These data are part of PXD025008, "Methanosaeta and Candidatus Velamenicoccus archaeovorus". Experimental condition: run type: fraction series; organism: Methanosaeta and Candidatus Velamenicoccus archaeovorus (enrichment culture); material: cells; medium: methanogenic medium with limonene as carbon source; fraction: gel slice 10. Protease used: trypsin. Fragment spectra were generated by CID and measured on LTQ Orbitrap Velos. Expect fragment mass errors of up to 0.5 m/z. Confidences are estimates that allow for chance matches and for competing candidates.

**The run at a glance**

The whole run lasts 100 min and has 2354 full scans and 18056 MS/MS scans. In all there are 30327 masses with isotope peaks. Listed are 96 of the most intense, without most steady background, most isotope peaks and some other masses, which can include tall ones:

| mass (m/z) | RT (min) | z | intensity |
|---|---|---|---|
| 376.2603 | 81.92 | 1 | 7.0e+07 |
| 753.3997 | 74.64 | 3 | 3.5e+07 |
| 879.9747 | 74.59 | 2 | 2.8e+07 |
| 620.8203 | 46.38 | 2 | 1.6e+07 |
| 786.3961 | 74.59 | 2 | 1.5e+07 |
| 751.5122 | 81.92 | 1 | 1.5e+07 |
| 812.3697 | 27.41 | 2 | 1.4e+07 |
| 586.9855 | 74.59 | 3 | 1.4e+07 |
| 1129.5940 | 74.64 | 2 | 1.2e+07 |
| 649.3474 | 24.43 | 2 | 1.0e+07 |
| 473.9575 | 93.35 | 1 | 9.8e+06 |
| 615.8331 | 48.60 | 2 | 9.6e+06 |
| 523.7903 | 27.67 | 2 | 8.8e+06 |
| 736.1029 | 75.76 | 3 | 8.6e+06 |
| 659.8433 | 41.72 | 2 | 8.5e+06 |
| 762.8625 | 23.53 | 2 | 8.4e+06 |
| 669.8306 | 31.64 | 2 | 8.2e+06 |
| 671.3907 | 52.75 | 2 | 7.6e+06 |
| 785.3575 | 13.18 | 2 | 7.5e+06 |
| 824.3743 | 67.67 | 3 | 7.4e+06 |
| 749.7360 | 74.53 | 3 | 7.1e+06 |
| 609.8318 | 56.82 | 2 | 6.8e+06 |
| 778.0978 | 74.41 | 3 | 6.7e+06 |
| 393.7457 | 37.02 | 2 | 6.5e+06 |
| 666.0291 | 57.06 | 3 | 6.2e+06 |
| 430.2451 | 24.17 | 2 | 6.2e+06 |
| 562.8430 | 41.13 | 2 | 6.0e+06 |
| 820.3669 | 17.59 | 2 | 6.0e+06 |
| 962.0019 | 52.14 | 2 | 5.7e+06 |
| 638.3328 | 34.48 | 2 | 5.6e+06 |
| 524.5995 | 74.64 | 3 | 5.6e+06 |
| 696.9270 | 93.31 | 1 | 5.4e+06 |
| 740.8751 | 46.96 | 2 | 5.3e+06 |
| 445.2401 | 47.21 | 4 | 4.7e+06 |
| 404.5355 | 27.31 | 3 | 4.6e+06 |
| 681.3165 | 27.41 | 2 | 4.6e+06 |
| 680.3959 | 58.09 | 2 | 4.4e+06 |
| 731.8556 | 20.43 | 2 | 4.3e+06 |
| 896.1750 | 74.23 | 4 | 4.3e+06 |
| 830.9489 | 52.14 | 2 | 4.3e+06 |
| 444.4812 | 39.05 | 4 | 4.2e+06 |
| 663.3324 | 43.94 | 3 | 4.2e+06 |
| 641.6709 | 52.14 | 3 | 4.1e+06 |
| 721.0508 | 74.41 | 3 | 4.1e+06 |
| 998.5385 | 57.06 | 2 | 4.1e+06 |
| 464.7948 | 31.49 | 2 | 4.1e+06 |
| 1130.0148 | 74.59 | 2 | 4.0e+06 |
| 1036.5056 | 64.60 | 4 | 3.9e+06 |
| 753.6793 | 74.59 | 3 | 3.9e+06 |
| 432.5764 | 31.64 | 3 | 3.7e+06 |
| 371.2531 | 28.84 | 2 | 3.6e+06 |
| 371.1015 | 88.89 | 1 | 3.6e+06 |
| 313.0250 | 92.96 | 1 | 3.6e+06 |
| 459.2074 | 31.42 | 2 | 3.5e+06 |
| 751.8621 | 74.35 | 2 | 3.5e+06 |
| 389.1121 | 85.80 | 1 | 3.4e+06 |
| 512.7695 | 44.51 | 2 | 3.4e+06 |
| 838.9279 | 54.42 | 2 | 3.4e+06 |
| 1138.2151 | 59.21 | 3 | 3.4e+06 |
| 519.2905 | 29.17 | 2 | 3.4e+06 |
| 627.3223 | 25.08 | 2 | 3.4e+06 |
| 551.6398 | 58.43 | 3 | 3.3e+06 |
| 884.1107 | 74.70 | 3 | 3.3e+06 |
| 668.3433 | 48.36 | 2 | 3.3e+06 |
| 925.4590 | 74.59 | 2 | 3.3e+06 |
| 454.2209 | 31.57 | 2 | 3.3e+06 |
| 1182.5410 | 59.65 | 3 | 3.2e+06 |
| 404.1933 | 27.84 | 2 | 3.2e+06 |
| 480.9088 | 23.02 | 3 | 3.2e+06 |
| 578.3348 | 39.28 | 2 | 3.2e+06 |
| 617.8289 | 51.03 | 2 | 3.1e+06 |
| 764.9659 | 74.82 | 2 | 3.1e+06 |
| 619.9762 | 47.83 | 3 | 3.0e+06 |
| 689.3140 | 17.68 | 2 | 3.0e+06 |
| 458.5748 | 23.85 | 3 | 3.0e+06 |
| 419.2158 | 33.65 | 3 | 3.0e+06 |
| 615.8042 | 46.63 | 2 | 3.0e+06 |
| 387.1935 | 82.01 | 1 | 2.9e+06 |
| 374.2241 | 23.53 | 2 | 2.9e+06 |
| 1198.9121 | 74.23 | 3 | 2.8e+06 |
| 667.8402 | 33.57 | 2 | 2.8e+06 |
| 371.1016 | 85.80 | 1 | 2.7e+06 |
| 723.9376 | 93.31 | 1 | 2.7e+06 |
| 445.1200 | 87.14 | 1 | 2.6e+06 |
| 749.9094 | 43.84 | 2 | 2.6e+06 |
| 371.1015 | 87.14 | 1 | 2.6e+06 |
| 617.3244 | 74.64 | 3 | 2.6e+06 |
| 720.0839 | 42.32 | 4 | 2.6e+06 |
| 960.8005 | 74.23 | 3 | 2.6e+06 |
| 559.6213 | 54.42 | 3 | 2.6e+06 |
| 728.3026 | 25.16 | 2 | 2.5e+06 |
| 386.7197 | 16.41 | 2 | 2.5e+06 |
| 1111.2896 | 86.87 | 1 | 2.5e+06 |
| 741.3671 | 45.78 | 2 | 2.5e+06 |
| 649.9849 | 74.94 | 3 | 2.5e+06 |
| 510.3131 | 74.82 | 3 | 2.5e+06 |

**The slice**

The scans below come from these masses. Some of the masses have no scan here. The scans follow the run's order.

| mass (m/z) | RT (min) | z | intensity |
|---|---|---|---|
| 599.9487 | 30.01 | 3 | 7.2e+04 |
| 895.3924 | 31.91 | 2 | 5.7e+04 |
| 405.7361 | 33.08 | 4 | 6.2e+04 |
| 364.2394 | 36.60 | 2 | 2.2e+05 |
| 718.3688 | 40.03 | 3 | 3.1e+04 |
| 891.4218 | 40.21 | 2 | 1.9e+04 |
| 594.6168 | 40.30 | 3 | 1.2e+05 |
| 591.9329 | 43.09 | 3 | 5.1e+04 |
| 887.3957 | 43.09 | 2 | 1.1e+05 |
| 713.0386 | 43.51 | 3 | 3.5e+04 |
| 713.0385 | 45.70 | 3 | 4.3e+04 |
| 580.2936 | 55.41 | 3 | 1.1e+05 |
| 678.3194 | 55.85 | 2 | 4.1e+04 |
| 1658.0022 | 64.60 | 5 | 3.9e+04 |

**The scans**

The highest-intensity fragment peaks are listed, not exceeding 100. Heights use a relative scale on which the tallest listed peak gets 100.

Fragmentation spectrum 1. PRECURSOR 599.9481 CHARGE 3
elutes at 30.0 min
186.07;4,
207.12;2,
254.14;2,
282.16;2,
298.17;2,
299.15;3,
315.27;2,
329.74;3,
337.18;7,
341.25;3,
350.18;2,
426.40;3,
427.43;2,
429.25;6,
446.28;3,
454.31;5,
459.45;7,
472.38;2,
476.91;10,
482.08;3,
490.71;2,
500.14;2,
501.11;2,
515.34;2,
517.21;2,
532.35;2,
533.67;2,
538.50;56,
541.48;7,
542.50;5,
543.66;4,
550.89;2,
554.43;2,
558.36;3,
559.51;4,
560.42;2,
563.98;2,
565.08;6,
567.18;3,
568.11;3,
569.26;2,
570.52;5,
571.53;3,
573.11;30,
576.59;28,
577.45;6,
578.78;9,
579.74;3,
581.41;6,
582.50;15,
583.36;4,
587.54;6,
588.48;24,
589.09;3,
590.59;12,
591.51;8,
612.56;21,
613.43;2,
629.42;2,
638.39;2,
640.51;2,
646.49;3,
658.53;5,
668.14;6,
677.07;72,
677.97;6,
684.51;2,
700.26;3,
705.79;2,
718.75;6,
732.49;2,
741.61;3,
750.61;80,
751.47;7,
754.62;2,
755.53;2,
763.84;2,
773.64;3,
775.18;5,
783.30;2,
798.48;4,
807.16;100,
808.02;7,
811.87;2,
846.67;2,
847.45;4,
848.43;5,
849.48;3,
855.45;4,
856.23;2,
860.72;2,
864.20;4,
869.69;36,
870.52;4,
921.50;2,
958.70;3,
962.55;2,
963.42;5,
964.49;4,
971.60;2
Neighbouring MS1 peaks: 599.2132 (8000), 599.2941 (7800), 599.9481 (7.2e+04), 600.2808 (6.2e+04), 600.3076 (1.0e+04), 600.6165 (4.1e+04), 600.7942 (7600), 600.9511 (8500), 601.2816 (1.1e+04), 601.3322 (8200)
ID: ANLM(+15.99)EAAEGEKFENTK
Probability: 0.99
Explained peaks: y14²⁺ (807.16); y13²⁺ (750.61); y12²⁺ (677.07); y14³⁺ (538.50); y15³⁺ or y10²⁺ (576.59); y11²⁺ (612.56); y8²⁺ (476.91); b2 (186.07); b4 (446.28); b3 (299.15)

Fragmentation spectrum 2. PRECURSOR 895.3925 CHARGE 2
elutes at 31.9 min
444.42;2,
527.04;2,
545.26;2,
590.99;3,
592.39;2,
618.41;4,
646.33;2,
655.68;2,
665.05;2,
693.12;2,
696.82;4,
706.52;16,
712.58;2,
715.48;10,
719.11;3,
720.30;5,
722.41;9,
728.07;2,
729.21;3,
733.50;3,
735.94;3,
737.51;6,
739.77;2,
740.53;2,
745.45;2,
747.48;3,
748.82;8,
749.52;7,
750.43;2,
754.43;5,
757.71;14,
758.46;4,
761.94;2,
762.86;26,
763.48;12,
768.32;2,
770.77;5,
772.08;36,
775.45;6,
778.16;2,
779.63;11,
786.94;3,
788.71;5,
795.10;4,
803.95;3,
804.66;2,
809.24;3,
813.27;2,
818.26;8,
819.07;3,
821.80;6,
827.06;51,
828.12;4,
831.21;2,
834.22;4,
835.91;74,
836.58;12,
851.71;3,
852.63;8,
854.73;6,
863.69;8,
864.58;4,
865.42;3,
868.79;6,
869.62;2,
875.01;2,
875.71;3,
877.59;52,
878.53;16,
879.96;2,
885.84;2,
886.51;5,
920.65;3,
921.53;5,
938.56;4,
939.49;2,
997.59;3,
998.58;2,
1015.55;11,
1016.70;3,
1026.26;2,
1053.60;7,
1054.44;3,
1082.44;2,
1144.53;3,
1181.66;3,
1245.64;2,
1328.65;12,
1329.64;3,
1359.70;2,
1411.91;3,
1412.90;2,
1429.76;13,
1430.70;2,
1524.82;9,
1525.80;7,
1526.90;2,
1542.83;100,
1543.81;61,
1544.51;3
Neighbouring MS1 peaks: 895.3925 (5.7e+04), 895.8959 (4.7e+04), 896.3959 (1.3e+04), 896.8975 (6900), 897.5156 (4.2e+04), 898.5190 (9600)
ID: DVSENTEYDKM(+15.99)TIQT
Probability: 0.99
Explained peaks: b13 (1542.83); b14²⁺ (835.91); b13 M+1 (1543.81); b14-H2O²⁺ (827.06); b13²⁺ (772.08); b12-H2O²⁺ (706.52); b12 (1429.76); b11 (1328.65); y13-H2O²⁺ (779.63); y8 (1015.55); b12²⁺ (715.48); b13-H2O (1524.82); y7 (852.63); b9 (1053.60); b7 (775.45); y6 (737.51); b8-NH3 (921.53); b7-NH3 (758.46); b8 (938.56); a6 (618.41); b11 M+1 (1329.64); b9 M+1 (1054.44); a7 (747.48); b10 (1181.66); y8 M+1 (1016.70); y8-H2O (997.59); y5-NH3 (592.39); b12 M+1 (1430.70); y10 (1245.64); y11 (1359.70); b6 (646.33); b8 M+1 (939.49); y4-H2O (444.42)

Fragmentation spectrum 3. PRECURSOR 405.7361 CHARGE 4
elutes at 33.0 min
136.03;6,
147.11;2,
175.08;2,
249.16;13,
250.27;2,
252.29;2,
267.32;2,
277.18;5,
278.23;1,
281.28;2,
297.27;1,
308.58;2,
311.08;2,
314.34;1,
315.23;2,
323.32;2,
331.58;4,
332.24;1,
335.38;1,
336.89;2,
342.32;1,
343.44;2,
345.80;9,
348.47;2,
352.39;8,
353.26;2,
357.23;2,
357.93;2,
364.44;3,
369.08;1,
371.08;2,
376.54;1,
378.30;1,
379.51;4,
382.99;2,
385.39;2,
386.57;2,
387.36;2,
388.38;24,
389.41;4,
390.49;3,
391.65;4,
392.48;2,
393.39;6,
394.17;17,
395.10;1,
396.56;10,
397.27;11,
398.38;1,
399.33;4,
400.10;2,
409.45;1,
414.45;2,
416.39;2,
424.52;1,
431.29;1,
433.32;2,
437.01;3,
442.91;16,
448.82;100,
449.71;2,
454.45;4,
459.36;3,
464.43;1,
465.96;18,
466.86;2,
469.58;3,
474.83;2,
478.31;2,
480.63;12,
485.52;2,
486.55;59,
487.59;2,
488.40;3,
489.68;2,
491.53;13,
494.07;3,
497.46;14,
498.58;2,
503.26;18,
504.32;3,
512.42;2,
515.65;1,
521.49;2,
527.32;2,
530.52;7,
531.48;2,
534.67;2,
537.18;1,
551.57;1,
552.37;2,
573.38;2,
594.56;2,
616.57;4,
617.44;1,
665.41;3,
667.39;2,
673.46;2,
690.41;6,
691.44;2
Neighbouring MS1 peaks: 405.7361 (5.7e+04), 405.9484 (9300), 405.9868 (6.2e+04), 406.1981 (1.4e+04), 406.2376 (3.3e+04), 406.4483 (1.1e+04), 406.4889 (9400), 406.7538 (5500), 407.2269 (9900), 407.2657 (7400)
ID: YLRQELNSISLKR
Probability: 0.99
Explained peaks: y11³⁺ (448.82); y12³⁺ (486.55); y8²⁺ (465.96); y4 (503.26); a2 (249.16); b5²⁺ (345.80); y6²⁺ (352.39); y9²⁺ (530.52); b5 (690.41); b2 (277.18); y5 (616.57); y4 M+1 (504.32); b5 M+1 (691.44); y5 M+1 (617.44)

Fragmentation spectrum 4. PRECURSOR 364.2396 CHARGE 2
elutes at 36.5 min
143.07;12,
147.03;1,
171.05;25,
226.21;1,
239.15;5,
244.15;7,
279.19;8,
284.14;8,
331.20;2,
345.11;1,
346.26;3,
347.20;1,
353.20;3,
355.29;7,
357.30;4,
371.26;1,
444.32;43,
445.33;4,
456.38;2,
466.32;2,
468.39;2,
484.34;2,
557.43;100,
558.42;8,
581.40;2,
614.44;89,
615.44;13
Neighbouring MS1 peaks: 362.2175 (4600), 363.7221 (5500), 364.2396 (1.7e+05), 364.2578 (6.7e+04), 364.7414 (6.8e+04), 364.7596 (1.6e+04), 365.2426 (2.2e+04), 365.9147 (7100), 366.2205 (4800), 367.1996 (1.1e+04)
ID: LGLSIPK
Probability: 0.98
Explained peaks: y5 (557.43); y6 (614.44); y4 (444.32); b2 (171.05); y6 M+1 (615.44); a2 (143.07); y5 M+1 (558.42); y5²⁺ (279.19); b3 (284.14); y2 (244.15); prec-H2O²⁺ (355.29); y3 (357.30); y4 M+1 (445.33); b4-H2O (353.20); b5 (484.34); b5-H2O (466.32); b6 (581.40); b4 (371.26)

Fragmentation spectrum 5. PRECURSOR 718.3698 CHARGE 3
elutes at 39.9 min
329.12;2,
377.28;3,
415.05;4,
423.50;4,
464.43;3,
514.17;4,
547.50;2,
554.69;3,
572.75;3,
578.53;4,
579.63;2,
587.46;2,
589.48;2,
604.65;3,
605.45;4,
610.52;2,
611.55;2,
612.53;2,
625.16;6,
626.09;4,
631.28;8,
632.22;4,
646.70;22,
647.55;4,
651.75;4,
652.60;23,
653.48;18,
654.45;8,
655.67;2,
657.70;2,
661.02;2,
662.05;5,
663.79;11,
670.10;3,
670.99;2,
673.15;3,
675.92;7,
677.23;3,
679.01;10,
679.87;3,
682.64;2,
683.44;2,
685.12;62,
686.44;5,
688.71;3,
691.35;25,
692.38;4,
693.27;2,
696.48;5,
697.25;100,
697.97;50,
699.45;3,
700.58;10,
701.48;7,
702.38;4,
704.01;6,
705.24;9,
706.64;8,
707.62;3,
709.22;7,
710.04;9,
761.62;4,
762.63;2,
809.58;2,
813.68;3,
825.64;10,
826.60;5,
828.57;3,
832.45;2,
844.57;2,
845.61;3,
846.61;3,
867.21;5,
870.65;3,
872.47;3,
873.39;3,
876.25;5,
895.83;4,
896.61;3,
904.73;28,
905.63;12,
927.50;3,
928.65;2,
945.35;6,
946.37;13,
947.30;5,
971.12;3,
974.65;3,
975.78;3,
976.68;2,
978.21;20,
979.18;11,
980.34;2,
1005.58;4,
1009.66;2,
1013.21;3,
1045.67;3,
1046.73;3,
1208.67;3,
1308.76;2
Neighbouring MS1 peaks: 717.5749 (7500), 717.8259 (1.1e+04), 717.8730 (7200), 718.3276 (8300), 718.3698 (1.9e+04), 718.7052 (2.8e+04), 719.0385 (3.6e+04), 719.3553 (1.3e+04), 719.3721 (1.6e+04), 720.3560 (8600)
ID: TPM(+15.99)GTQITVYAEKPGM(+15.99)VIGK
Probability: 0.98
Explained peaks: y19³⁺ (685.12); y17²⁺ (904.73); y18³⁺ (652.60); y18²⁺ (978.21); y15²⁺ (825.64); y19-H2O³⁺ or y19-NH3³⁺ (679.01); b13-H2O²⁺ (710.04); y13²⁺ (705.24); y8 (845.61); y11 (1208.67); y9 (974.65); y10 (1045.67); b12 (1308.76)

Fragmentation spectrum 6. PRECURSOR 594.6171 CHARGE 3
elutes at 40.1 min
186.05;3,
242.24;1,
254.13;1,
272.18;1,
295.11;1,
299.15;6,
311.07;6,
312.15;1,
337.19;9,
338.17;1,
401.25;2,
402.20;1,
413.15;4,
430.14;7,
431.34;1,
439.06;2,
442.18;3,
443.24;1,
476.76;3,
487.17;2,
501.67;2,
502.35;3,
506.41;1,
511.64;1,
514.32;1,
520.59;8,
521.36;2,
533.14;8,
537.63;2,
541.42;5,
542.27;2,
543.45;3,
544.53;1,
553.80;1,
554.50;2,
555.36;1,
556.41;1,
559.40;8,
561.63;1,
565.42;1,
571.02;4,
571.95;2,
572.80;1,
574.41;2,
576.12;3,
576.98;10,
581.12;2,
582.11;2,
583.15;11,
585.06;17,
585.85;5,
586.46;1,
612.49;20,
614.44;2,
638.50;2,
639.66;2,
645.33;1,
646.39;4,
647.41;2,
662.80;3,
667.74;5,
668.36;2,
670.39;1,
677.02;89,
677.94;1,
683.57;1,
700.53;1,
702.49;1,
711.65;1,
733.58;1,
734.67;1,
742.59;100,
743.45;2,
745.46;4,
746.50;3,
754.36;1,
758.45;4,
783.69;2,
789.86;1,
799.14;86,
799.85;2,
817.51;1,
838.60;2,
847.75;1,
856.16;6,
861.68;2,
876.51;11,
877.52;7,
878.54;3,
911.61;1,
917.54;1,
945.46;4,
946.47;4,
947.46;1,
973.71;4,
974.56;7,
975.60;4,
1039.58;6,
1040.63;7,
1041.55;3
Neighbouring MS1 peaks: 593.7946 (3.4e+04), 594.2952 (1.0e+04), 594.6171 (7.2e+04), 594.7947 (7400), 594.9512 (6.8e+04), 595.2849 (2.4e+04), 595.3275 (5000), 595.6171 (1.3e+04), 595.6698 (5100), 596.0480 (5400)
Relative to scan 1, this peptide measures about 15.99 Da lighter. Shared peaks include that scan's b2, b3, y8²⁺, y11²⁺ and y12²⁺. Shifted by that mass, divided by the ion's charge: scan 1's b4 to 430.14, y13²⁺ to 742.59, y14²⁺ to 799.14.
ID: ANLMEAAEGEKFENTK
Probability: 0.99
Explained peaks: y13²⁺ (742.59); y12²⁺ (677.02); y14²⁺ (799.14); y11²⁺ (612.49); y10²⁺ (576.98); b5 (559.40); b4 (430.14); y15²⁺ (856.16); b3 (299.15); b4-NH3 (413.15); b12²⁺ (646.39); b2 (186.05); y8²⁺ (476.76)

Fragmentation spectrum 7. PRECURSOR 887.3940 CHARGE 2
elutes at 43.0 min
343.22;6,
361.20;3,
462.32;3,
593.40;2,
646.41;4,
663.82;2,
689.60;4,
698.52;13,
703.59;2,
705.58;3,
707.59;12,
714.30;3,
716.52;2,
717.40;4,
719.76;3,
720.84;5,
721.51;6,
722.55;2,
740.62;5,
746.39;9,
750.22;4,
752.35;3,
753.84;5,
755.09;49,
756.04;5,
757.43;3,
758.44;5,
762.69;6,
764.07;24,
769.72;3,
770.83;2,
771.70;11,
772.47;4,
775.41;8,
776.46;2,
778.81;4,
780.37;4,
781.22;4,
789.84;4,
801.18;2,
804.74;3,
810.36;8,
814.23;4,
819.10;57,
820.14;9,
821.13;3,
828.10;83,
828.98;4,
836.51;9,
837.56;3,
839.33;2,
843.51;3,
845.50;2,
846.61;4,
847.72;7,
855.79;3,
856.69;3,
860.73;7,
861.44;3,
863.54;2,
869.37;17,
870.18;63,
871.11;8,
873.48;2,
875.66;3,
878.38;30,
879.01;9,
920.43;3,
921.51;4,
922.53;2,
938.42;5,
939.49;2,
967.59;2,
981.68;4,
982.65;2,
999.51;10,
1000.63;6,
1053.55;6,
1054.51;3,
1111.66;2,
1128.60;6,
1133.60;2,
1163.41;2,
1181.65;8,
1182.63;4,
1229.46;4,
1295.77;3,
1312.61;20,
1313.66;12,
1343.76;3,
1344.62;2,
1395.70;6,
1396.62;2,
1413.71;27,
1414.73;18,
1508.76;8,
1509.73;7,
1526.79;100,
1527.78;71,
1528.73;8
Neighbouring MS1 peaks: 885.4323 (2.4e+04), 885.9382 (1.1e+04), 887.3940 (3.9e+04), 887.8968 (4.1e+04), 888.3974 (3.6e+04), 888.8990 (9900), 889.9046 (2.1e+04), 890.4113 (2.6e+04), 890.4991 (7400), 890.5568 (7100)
Compared with scan 2, this peptide measures about 16.00 Da lighter. Recurring here: that scan's b6, b7, b8, b9 and b10. Moved by the same mass, divided by the ion's charge: scan 2's b11 to 1312.61, b12 to 1413.71, b12²⁺ to 707.59, b13 to 1526.79, b13²⁺ to 764.07.
ID: DVSENTEYDKMTIQT
Probability: 0.99
Explained peaks: b13 (1526.79); b14²⁺ (828.10); b13 M+1 (1527.78); b14-H2O²⁺ (819.10); b13-H2O²⁺ (755.09); prec-H2O²⁺ (878.38); b12 (1413.71); b13²⁺ (764.07); b11 (1312.61); b12 M+1 (1414.73); b12-H2O²⁺ (698.52); b11 M+1 (1313.66); b12²⁺ (707.59); y13-H2O²⁺ (771.70); y8 (999.51); y7 (836.51); b7 (775.41); b10 (1181.65); b13-H2O (1508.76); y8 M+1 (1000.63); b9 (1053.55); b12-H2O (1395.70); y6 (721.51); y9 (1128.60); b7-NH3 (758.44); b8 (938.42); b8-NH3 (921.51); b10 M+1 (1182.63); b6 (646.41); b7-H2O (757.43); y3 (361.20); y11 (1343.76); y7 M+1 (837.56); b9 M+1 (1054.51); b8-H2O (920.43); y4 (462.32); b8-NH3 M+1 (922.53); b8 M+1 (939.49); y5 (593.40); b7 M+1 (776.46); y6 M+1 (722.55); y11 M+1 (1344.62); y9-NH3 (1111.66)

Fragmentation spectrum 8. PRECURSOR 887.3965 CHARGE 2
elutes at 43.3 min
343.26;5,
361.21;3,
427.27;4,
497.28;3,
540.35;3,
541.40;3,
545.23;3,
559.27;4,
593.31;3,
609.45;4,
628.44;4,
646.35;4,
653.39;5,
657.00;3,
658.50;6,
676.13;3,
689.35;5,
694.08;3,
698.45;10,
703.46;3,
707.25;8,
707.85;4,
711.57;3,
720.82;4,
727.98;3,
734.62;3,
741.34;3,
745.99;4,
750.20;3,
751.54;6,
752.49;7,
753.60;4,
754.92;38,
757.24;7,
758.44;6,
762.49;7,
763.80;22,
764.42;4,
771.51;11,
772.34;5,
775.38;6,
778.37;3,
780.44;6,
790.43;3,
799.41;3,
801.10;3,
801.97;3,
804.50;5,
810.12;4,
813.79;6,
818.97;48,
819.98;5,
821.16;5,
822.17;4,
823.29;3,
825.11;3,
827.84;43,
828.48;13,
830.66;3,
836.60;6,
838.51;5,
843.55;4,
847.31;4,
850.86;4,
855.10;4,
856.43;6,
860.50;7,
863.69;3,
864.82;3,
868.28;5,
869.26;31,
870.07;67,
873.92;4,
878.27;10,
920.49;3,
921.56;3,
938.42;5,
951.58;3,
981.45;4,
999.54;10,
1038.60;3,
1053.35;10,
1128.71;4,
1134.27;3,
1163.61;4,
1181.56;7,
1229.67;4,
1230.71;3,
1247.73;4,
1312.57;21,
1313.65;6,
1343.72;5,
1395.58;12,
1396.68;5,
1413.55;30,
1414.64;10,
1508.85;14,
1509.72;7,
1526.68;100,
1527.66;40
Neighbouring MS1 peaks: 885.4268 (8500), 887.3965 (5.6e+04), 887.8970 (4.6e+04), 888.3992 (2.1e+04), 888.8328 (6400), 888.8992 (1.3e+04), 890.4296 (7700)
Same precursor as scan 7 and at about the same time. The peaks in common include that scan's b12²⁺, b13, b13²⁺, b14²⁺, y3, y5, y8 and y11.
ID: DVSENTEYDKMTIQT
Probability: 0.99
Explained peaks: b13 (1526.68); b14-H2O²⁺ (818.97); b14²⁺ (827.84); b13 M+1 (1527.66); b13-H2O²⁺ (754.92); b12 (1413.55); b13²⁺ (763.80); b11 (1312.57); b12-H2O (1395.58); y13-H2O²⁺ (771.51); b9 (1053.35); prec-H2O²⁺ (878.27); b12 M+1 (1414.64); b12-H2O²⁺ (698.45); y8 (999.54); b12²⁺ (707.25); b10 (1181.56); b7-H2O (757.24); b11 M+1 (1313.65); b7 (775.38); y3-H2O (343.26); y11 (1343.72); b8 (938.42); y10 (1229.67); y8-H2O (981.45); b6 (646.35); y3 (361.21); y10 M+1 (1230.71); y5 (593.31); b5 (545.23); y6-H2O (703.46)

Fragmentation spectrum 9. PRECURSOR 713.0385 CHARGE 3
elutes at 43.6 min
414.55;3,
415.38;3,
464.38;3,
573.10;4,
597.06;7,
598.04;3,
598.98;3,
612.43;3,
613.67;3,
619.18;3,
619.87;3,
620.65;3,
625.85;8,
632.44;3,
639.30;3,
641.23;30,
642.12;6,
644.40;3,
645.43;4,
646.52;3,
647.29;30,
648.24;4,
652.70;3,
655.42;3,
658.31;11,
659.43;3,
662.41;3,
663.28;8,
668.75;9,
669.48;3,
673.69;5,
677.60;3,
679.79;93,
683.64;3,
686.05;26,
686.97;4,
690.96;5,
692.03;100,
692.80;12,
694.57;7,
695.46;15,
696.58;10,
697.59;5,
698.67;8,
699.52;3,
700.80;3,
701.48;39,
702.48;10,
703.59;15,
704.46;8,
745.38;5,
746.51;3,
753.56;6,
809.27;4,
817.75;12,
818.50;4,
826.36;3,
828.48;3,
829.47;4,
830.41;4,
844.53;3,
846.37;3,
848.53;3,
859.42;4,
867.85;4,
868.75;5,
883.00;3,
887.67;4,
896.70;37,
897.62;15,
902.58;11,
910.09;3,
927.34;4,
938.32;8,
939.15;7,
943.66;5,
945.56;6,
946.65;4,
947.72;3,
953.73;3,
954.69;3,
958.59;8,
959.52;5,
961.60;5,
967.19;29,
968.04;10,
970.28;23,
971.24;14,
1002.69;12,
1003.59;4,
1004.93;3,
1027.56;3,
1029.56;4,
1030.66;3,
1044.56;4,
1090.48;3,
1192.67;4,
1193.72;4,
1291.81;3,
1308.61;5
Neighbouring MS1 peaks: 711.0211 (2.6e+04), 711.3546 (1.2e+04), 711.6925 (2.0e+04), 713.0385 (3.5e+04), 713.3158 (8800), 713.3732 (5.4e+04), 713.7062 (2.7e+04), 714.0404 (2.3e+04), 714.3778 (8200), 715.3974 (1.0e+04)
Compared with scan 5, the neutral mass is about 15.99 Da lighter. The peaks in common include that scan's b12. Shifted by that mass, divided by the ion's charge: scan 5's y10 to 1029.56, y11 to 1192.67, y15²⁺ to 817.75, y17²⁺ to 896.70, y18²⁺ to 970.28.
ID: TPM(+15.99)GTQITVYAEKPGMVIGK
Probability: 0.99
Explained peaks: y19³⁺ (679.79); y7 (701.48); y17²⁺ (896.70); y18-H2O³⁺ (641.23); y18³⁺ (647.29); y18²⁺ (970.28); y15²⁺ (817.75); y7 M+1 (702.48); b9 (945.56); b7 (745.38); b12 (1308.61); y11 (1192.67); y10 (1029.56); b9 M+1 (946.65); y11 M+1 (1193.72); y10 M+1 (1030.66); b7 M+1 (746.51); b8 (846.37)

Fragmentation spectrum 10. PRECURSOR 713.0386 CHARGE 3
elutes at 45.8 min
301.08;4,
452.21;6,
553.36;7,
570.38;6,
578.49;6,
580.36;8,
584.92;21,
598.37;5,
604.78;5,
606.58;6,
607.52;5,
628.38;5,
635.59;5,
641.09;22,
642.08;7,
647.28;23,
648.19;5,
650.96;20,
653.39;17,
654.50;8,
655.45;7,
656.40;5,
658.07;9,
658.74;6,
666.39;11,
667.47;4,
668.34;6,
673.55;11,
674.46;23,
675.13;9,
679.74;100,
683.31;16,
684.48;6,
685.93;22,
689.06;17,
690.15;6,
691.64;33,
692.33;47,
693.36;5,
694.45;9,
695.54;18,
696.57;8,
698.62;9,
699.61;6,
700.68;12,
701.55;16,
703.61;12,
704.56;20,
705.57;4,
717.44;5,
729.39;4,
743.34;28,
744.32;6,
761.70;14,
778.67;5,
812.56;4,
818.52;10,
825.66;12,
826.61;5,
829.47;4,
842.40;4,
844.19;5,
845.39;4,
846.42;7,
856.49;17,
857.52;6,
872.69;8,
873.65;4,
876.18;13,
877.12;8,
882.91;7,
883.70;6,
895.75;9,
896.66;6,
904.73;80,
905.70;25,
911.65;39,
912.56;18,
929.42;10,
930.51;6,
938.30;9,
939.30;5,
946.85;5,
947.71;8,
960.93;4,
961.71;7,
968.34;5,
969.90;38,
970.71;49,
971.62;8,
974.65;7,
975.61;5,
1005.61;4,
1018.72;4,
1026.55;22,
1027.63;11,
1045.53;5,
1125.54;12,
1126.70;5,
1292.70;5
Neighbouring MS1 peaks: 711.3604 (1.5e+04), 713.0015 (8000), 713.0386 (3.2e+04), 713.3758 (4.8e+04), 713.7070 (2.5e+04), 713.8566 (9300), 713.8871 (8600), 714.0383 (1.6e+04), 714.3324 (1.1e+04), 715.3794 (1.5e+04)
Compared with scan 5, this peptide measures about 15.99 Da lighter. Recurring here: scan 5's y9, y10, y15²⁺ and y17²⁺. Moved by the same mass, divided by the ion's charge: that scan's b12 to 1292.70, y18²⁺ to 969.90, y19³⁺ to 679.74.
ID: TPMGTQITVYAEKPGM(+15.99)VIGK
Probability: 0.99
Explained peaks: y19³⁺ (679.74); y17²⁺ (904.73); y18²⁺ (969.90); y18³⁺ or b12²⁺ (647.28); y14²⁺ (761.70); y16²⁺ (876.18); y15²⁺ (825.66); b9 (929.42); y9 (974.65); b9 M+1 (930.51); b12 (1292.70); y9 M+1 (975.61); y7 (717.44); y10 (1045.53); y11²⁺ (604.78); y19²⁺ (1018.72); b7 (729.39)

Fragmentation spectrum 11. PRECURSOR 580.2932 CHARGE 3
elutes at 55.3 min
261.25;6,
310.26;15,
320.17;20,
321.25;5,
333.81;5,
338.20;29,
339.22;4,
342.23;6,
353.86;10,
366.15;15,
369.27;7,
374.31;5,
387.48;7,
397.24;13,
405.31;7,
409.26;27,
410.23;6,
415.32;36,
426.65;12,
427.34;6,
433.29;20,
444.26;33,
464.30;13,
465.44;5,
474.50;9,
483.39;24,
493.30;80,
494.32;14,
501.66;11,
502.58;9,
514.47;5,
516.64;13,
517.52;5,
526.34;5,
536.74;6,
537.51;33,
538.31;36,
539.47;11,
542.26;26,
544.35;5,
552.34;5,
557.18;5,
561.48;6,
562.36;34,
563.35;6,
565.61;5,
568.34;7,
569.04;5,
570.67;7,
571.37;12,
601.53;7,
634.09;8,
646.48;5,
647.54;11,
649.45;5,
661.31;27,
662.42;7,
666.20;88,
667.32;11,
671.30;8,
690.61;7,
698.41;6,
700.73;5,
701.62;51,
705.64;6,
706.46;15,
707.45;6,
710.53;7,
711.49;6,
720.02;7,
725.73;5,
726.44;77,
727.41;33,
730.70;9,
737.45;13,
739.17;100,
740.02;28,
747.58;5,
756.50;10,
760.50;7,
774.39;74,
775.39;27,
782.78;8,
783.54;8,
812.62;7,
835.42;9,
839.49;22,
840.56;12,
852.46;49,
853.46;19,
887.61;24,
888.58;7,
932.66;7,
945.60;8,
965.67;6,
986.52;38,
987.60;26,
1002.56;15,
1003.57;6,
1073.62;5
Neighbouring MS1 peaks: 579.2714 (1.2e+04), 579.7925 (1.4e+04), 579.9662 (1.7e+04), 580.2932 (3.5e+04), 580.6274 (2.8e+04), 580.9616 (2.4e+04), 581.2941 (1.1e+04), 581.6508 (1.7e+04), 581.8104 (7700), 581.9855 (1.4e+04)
ID: no peptide assigned

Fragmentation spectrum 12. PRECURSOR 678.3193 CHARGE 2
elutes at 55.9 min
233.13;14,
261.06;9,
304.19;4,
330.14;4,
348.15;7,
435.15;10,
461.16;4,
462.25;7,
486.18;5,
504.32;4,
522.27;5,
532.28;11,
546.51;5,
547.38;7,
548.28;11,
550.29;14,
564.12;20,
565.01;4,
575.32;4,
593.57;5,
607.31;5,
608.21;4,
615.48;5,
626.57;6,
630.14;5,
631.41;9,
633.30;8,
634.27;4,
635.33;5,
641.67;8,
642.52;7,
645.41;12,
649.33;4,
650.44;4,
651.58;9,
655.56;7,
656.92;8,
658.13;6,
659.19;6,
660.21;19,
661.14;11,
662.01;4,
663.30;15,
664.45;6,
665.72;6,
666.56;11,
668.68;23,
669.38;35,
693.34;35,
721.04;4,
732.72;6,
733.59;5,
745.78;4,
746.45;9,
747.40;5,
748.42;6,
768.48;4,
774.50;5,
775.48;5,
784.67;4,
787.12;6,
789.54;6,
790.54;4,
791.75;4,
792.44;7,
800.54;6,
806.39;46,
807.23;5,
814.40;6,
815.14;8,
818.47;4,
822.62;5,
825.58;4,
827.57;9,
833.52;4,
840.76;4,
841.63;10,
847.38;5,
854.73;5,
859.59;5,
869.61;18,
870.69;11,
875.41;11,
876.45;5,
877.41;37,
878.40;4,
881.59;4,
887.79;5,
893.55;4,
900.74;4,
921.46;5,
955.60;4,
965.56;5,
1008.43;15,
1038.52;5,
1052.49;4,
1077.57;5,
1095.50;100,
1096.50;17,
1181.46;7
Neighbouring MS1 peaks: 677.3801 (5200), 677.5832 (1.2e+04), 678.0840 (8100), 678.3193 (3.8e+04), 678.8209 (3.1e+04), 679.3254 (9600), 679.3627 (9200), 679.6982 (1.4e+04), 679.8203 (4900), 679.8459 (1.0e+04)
ID: FISMALEEMER
Probability: 0.99
Explained peaks: y9 (1095.50); y6 (806.39); y7 (877.41); prec-H2O²⁺ (669.38); y5 (693.34); y4 (564.12); y9 M+1 (1096.50); b6 (663.30); y8 (1008.43); a2 (233.13); b5 (550.29); b6-H2O (645.41); y9²⁺ (548.28); b5-H2O (532.28); y3 (435.15); b2 (261.06); b10 (1181.46); b7 (792.44); b3 (348.15); b6 M+1 (664.45); y9-H2O (1077.57); b8 (921.46); a6 (635.33); y6 M+1 (807.23); a5 (522.27); y7 M+1 (878.40); b3-H2O (330.14); b9 (1052.49); y2 (304.19); b4-H2O (461.16); y4 M+1 (565.01)

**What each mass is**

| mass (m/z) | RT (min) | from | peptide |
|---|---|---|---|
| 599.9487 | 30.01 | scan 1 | ANLM(+15.99)EAAEGEKFENTK |
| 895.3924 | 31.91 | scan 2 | DVSENTEYDKM(+15.99)TIQT |
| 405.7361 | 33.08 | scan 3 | YLRQELNSISLKR |
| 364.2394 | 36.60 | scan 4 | LGLSIPK |
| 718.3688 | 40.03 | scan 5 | TPM(+15.99)GTQITVYAEKPGM(+15.99)VIGK |
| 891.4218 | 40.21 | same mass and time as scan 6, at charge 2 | ANLMEAAEGEKFENTK |
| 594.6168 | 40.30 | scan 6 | ANLMEAAEGEKFENTK |
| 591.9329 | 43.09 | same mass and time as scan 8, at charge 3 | DVSENTEYDKMTIQT |
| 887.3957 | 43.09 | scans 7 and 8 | DVSENTEYDKMTIQT |
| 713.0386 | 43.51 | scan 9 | TPM(+15.99)GTQITVYAEKPGMVIGK |
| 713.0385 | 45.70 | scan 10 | TPMGTQITVYAEKPGM(+15.99)VIGK |
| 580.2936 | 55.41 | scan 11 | unassigned |
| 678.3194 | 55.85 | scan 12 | FISMALEEMER |
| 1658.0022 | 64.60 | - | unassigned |